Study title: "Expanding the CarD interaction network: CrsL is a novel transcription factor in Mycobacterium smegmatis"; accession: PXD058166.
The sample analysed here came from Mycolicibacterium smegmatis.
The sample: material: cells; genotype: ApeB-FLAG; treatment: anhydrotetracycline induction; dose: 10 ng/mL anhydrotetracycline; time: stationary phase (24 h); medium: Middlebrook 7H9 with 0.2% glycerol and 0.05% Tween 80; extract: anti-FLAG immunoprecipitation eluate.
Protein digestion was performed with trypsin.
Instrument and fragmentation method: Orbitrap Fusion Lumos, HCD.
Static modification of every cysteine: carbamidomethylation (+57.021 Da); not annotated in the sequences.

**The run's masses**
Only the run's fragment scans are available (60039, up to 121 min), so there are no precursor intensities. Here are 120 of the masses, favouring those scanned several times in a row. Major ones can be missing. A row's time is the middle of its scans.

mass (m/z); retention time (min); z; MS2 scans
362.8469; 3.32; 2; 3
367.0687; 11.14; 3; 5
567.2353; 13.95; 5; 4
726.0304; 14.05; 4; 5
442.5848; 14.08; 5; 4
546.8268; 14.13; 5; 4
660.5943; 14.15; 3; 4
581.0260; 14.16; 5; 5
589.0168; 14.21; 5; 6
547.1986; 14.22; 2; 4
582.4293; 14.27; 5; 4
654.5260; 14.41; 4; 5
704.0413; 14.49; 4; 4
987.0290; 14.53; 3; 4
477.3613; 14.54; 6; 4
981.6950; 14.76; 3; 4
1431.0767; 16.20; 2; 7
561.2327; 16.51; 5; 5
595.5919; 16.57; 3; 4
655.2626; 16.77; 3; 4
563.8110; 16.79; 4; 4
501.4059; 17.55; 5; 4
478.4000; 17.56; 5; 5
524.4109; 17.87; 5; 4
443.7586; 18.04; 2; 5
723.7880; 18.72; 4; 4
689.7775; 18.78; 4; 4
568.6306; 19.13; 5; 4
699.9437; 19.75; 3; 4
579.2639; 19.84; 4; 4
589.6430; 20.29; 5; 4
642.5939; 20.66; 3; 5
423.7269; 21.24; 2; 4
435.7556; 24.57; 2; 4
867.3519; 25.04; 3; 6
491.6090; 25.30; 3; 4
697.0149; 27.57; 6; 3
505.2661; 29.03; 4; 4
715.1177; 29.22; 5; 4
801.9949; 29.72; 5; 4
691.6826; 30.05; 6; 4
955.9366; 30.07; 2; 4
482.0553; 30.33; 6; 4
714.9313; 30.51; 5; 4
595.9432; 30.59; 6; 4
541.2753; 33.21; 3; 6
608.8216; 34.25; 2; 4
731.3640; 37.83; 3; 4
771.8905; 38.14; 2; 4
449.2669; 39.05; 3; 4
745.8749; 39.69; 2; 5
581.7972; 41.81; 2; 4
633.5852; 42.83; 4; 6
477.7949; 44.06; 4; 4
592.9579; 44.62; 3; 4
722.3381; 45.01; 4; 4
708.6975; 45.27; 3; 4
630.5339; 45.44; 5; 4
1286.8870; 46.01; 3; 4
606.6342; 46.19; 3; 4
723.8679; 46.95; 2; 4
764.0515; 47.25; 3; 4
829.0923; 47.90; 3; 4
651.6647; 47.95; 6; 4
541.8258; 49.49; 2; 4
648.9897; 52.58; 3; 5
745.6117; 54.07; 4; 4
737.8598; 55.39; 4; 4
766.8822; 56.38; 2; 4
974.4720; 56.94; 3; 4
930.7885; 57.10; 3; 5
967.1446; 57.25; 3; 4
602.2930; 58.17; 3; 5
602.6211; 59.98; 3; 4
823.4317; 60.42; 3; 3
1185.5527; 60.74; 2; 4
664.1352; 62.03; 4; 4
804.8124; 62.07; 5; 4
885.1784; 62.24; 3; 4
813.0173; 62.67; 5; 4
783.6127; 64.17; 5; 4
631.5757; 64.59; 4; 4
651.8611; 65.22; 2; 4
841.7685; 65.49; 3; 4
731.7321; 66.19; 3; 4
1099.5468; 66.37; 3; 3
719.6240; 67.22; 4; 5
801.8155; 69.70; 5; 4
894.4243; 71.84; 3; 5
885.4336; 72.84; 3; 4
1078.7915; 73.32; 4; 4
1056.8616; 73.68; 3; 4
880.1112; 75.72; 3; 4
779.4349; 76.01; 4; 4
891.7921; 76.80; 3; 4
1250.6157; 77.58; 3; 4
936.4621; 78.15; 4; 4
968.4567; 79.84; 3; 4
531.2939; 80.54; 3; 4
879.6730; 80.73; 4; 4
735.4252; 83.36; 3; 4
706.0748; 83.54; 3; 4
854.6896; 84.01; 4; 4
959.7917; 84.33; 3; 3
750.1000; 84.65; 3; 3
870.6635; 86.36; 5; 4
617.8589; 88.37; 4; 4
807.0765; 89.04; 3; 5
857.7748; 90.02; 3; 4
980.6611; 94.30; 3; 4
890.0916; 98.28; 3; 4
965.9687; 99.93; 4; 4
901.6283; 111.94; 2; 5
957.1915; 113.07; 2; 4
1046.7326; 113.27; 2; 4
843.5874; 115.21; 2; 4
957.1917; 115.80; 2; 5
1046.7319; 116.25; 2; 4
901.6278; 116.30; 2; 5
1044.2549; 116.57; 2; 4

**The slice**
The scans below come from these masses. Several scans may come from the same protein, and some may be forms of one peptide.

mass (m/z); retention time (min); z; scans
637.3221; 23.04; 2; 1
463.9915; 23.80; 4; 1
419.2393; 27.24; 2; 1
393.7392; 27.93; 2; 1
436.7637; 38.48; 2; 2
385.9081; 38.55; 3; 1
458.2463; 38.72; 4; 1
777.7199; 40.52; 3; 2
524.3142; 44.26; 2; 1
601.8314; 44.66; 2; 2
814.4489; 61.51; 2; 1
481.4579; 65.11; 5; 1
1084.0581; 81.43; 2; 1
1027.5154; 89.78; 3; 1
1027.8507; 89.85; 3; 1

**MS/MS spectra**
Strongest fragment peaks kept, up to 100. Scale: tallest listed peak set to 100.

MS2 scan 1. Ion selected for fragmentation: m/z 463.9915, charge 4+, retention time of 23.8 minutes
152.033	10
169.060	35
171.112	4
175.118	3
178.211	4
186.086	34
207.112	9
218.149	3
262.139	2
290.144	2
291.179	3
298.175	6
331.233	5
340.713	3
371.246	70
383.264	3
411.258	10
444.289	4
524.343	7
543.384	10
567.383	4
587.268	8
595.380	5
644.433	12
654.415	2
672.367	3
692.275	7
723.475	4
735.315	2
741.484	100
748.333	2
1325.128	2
Interpreted peaks: 175.118 = y1 +R, 444.289 = y4 +AVV, 291.179 = y5^2 +H, 340.713 = y6^2 +V, 587.268 = b10^2, 169.060 = b2-H2O
Sequence: ADRIEMARDDVHAVVR, 0.90
Source protein: Regulator of polyketide synthase expression (MSMEG_4324, A0R0B1)
Likely interfering peptide: GQPTVILAK, 2+, precursor 463.79. Ions: 186.086 = b2, 218.149 = y2, 331.233 = y3, 543.384 = y5, 644.433 = y6, 741.484 = y7

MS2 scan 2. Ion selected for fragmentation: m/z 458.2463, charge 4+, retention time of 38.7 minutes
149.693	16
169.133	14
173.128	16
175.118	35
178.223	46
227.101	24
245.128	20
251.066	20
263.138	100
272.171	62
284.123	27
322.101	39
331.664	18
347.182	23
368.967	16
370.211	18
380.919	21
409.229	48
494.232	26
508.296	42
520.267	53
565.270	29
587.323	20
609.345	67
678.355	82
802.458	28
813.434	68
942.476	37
Interpreted peaks: 175.118 = y1 +R, 272.171 = y2 +P, 409.229 = y3 +H, 508.296 = y4 +V, 609.345 = y5 +T, 813.434 = y7 +GF, 942.476 = y8 +E, 520.267 = y9^2 +P, 347.182 = y9^3, 494.232 = b5, 678.355 = b7 +LA, 227.101 = internal PE, 284.123 = internal PEG
Sequence: IGDAHLALPEGFTVHPR, 0.99
Source protein: Multifunctional 2-oxoglutarate metabolism enzyme (kgd, A0R2B1)

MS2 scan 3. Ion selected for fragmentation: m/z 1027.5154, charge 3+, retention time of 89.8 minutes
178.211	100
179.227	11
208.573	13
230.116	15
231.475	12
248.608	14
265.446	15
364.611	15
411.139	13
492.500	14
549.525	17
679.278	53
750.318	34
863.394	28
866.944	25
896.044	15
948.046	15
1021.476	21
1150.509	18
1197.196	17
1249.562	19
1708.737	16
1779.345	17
Interpreted peaks: 679.278 = y6, 750.318 = y7 +A, 863.394 = y8 +L, 1021.476 = y10 +SA, 1150.509 = y11 +E, 1249.562 = y12 +V, 866.944 = b18^2
Sequence: DGLISAAHDLAEGGLIQAVVESALAGETGCR, 0.60 / another sequence or form, 0.40
Source protein: Phosphoribosylformylglycinamidine synthase subunit PurL (purL, I7GEW9), if the peptide is right

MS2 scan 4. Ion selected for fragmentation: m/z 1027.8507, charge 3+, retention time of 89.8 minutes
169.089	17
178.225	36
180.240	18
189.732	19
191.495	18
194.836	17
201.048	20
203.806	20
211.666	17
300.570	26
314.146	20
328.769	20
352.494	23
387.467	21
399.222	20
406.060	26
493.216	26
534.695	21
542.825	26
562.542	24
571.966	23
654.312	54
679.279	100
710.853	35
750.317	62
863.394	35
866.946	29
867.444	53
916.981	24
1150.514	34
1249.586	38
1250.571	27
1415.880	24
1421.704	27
Interpreted peaks: 493.216 = y4, 679.279 = y6 +GE, 750.317 = y7 +A, 863.394 = y8 +L, 1150.514 = y11 +ESA, 1249.586 = y12 +V, 399.222 = b4, 654.312 = b14^2, 710.853 = b15^2 +L, 866.946 = b18^2 +IQA, 867.444 = b18^2 M+1
Sequence: DGLISAAHDLAEGGLIQAVVESALAGETGCR as its M+1 isotope, 0.90
Source protein: Phosphoribosylformylglycinamidine synthase subunit PurL (purL, I7GEW9)

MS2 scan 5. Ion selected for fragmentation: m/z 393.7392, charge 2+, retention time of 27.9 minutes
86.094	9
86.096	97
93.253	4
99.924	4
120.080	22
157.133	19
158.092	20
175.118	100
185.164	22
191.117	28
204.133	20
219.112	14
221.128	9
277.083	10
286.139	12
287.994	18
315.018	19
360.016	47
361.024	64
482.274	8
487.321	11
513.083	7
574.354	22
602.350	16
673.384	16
Interpreted peaks: 204.133 = y2 +GK, 487.321 = y5 +LGI, 602.350 = y6 +D, 673.384 = y7 +A, 157.133 = a2, 286.139 = internal DLG, 86.096 = imm(L/I)
Sequence: IADLGIGK, 0.85 / another sequence or form, 0.15
Source protein: Multifunctional 2-oxoglutarate metabolism enzyme (kgd, A0R2B1)

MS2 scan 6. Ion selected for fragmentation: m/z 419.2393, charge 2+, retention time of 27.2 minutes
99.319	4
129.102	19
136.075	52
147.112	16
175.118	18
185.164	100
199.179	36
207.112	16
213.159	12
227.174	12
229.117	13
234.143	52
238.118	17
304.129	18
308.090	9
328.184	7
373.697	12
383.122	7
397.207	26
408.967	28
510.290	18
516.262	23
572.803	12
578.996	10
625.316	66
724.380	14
Interpreted peaks: 147.112 = y1 +K, 234.143 = y2 +S, 397.207 = y3 +Y, 510.290 = y4 +L, 625.316 = y5 +D, 724.380 = y6 +V, 213.159 = b2 +LV, 328.184 = b3 +D, 129.102 = y1-H2O, 185.164 = a2, 229.117 = internal DL, 136.075 = imm(Y)
Sequence: LVDLYSK, 0.99
Source protein: GTP cyclohydrolase 1 (folE, I7FU46)

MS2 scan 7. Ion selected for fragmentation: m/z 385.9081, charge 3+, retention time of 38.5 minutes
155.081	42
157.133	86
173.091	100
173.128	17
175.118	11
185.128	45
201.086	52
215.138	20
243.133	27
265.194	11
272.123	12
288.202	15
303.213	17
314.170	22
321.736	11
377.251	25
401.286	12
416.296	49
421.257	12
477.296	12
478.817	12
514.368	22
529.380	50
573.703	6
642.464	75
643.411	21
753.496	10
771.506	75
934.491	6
Interpreted peaks: 303.213 = y2 +RK, 416.296 = y3 +L, 529.380 = y4 +I, 265.194 = y4^2, 642.464 = y5 +L, 321.736 = y5^2, 771.506 = y6 +E, 201.086 = b2 +AE, 272.123 = b3 +A, 753.496 = y6-H2O, 377.251 = y6-H2O^2, 173.091 = a2, 157.133 = internal AL-CO, 185.128 = internal AL, 215.138 = internal LE-CO, 243.133 = internal LE, 314.170 = internal EAL
Sequence: AEALELILRK, 0.99
Source protein: GTP cyclohydrolase 1 (folE, I7FU46)

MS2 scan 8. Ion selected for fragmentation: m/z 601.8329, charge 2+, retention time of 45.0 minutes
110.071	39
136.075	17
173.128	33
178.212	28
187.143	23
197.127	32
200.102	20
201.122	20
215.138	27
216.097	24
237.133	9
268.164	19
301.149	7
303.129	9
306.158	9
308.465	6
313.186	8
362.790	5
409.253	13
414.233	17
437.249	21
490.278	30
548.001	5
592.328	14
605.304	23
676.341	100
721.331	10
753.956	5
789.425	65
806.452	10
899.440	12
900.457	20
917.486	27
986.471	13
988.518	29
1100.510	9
Interpreted peaks: 306.158 = y2 +MR, 490.278 = y4 +AL, 605.304 = y5 +D, 676.341 = y6 +A, 789.425 = y7 +I, 917.486 = y8 +Q, 988.518 = y9 +A, 215.138 = b2 +LT, 414.233 = b4 +AQ, 900.457 = y8-NH3, 197.127 = b2-H2O, 268.164 = b3-H2O, 187.143 = a2, 200.102 = internal AQ, 301.149 = internal TAQ, 313.186 = internal AQI
Sequence: LTAQIADALMR, 0.99
Source protein: GTP cyclohydrolase 1 (folE, I7FU46)

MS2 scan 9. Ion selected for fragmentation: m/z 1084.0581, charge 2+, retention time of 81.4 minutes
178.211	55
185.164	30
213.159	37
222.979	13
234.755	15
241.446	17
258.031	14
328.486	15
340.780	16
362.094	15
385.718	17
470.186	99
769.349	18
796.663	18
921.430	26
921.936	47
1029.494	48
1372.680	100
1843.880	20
Interpreted peaks: 769.349 = y7, 1029.494 = y9 +FL, 1372.680 = y12 +PFV, 921.430 = y17^2, 213.159 = b2 +VI, 185.164 = a2, 470.186 = internal PEGAD, 921.936 = y17^2 M+1
Sequence: VIIPEGADPFVFLFSESSGR, 0.90
Source protein: Phosphoribosylformylglycinamidine synthase subunit PurL (purL, I7GEW9)

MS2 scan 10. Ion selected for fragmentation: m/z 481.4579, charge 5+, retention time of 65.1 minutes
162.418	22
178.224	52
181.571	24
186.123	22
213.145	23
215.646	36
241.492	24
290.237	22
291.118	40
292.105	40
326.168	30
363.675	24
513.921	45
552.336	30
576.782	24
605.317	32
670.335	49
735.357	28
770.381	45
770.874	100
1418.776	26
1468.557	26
Interpreted peaks: 215.646 = y3^2 +VRR, 670.335 = y10^2, 770.381 = y12^2 +AE, 513.921 = y12^3, 552.336 = b5, 326.168 = internal LDP
Sequence: LLDPLVNVAEMFIHHEDVRR, 0.60 / another sequence or form, 0.40
Source protein: Mycothiol-dependent maleylpyruvate isomerase metal-binding domain-containing protein (MSMEG_0703, A0QQC2), if the peptide is right

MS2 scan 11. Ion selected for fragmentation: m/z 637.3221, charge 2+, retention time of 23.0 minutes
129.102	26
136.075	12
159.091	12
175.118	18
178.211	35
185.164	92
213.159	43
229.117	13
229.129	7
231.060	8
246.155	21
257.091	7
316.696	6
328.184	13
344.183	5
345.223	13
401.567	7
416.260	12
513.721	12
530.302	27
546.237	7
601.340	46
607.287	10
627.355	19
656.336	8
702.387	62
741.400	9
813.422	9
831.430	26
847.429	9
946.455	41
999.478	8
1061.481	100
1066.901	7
Interpreted peaks: 175.118 = y1 +R, 246.155 = y2 +A, 345.223 = y3 +V, 416.260 = y4 +A, 530.302 = y5 +N, 601.340 = y6 +A, 702.387 = y7 +T, 831.430 = y8 +E, 946.455 = y9 +D, 1061.481 = y10 +D, 213.159 = b2 +VL, 328.184 = b3 +D, 229.129 = y2-NH3, 813.422 = y8-H2O, 185.164 = a2, 229.117 = internal LD, 231.060 = internal DD
Sequence: VLDDETANAVAR, 0.99
Source protein: Mycothiol-dependent maleylpyruvate isomerase metal-binding domain-containing protein (MSMEG_0703, A0QQC2)

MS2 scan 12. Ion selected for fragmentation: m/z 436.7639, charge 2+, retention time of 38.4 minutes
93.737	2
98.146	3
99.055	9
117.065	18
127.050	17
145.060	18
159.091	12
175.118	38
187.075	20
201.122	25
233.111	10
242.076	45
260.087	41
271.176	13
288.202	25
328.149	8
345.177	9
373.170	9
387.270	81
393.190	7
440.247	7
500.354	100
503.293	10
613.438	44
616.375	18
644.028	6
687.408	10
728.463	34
Interpreted peaks: 175.118 = y1 +R, 288.202 = y2 +L, 387.270 = y3 +V, 500.354 = y4 +L, 373.170 = b3 +DEK, 271.176 = y2-NH3, 345.177 = a3
Sequence: DEKLVLR, 0.60 / another sequence or form, 0.40
Source protein: NUDIX hydrolase (MSMEI_1017, I7FIX8), if the peptide is right

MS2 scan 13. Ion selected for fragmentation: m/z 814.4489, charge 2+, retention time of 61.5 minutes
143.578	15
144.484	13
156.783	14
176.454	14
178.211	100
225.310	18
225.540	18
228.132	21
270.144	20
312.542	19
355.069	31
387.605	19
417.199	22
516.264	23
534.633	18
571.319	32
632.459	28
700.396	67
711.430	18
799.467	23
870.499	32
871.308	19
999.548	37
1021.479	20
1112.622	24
Interpreted peaks: 700.396 = y6, 799.467 = y7 +V, 870.499 = y8 +A, 999.548 = y9 +E, 1112.622 = y10 +L, 417.199 = b4, 516.264 = b5 +V, 270.144 = b3-H2O
Sequence: STVEVLEAVPDSLLR, 0.90
Source protein: Regulator of polyketide synthase expression (MSMEG_4324, A0R0B1)

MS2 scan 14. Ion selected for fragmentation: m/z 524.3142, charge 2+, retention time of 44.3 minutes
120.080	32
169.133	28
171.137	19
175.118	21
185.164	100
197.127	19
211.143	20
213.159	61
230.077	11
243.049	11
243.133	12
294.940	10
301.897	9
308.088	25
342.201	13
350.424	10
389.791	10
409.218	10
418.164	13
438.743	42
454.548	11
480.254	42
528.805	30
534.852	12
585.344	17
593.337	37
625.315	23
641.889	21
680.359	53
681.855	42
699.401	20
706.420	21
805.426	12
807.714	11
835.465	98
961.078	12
Interpreted peaks: 175.118 = y1 +R, 409.218 = y3 +AY, 480.254 = y4 +A, 593.337 = y5 +I, 706.420 = y6 +L, 835.465 = y7 +E, 213.159 = b2 +VI, 342.201 = b3 +E, 185.164 = a2, 243.133 = internal IE
Sequence: VIELIAAYR, 0.99
Source protein: Multifunctional 2-oxoglutarate metabolism enzyme (kgd, A0R2B1)

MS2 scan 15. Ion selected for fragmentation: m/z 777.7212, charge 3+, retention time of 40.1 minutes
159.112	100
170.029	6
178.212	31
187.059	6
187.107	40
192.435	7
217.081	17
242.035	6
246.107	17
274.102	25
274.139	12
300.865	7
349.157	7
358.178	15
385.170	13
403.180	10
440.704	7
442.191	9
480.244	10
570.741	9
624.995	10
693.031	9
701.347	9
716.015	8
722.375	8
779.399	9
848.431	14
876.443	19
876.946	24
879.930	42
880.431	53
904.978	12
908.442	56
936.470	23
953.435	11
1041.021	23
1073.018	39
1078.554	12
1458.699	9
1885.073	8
Interpreted peaks: none
Sequence: unassigned

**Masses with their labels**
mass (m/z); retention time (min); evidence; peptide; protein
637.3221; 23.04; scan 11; VLDDETANAVAR; Mycothiol-dependent maleylpyruvate isomerase metal-binding domain-containing protein (A0QQC2)
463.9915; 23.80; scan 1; ADRIEMARDDVHAVVR; Regulator of polyketide synthase expression (A0R0B1)
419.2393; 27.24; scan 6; LVDLYSK; folE
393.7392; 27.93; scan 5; IADLGIGK; kgd
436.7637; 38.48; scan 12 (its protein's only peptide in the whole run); DEKLVLR (uncertain); NUDIX hydrolase (I7FIX8), if the peptide is right (rests on one peptide)
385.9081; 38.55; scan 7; AEALELILRK; folE
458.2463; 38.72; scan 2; IGDAHLALPEGFTVHPR; kgd
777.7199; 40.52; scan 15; unlabelled; -
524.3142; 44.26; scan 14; VIELIAAYR; kgd
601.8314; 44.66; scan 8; LTAQIADALMR; folE
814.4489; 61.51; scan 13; STVEVLEAVPDSLLR; Regulator of polyketide synthase expression (A0R0B1)
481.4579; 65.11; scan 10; LLDPLVNVAEMFIHHEDVRR (uncertain); Mycothiol-dependent maleylpyruvate isomerase metal-binding domain-containing protein (A0QQC2), if the peptide is right
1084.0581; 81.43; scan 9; VIIPEGADPFVFLFSESSGR; purL
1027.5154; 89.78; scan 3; DGLISAAHDLAEGGLIQAVVESALAGETGCR (uncertain); purL, if the peptide is right
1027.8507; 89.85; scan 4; DGLISAAHDLAEGGLIQAVVESALAGETGCR as its M+1 isotope; purL

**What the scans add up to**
- Scans 1 and 13: 2 peptides of Regulator of polyketide synthase expression (MSMEG_4324, A0R0B1). These scans cover residues 11-25 and 207-222 of its 428 residues.
- Scans 2, 5 and 14: 3 peptides of Multifunctional 2-oxoglutarate metabolism enzyme (kgd, A0R2B1). These scans cover residues 297-304, 370-378 and 843-859 of its 1227 residues.
- Scans 4 and 9: 2 peptides of Phosphoribosylformylglycinamidine synthase subunit PurL (purL, I7GEW9). These scans cover residues 652-702 of its 765 residues. Scan 3 may belong here too.
- Scans 6, 7 and 8: 3 peptides of GTP cyclohydrolase 1 (folE, I7FU46). These scans cover residues 123-129, 137-147 and 194-203 of its 203 residues.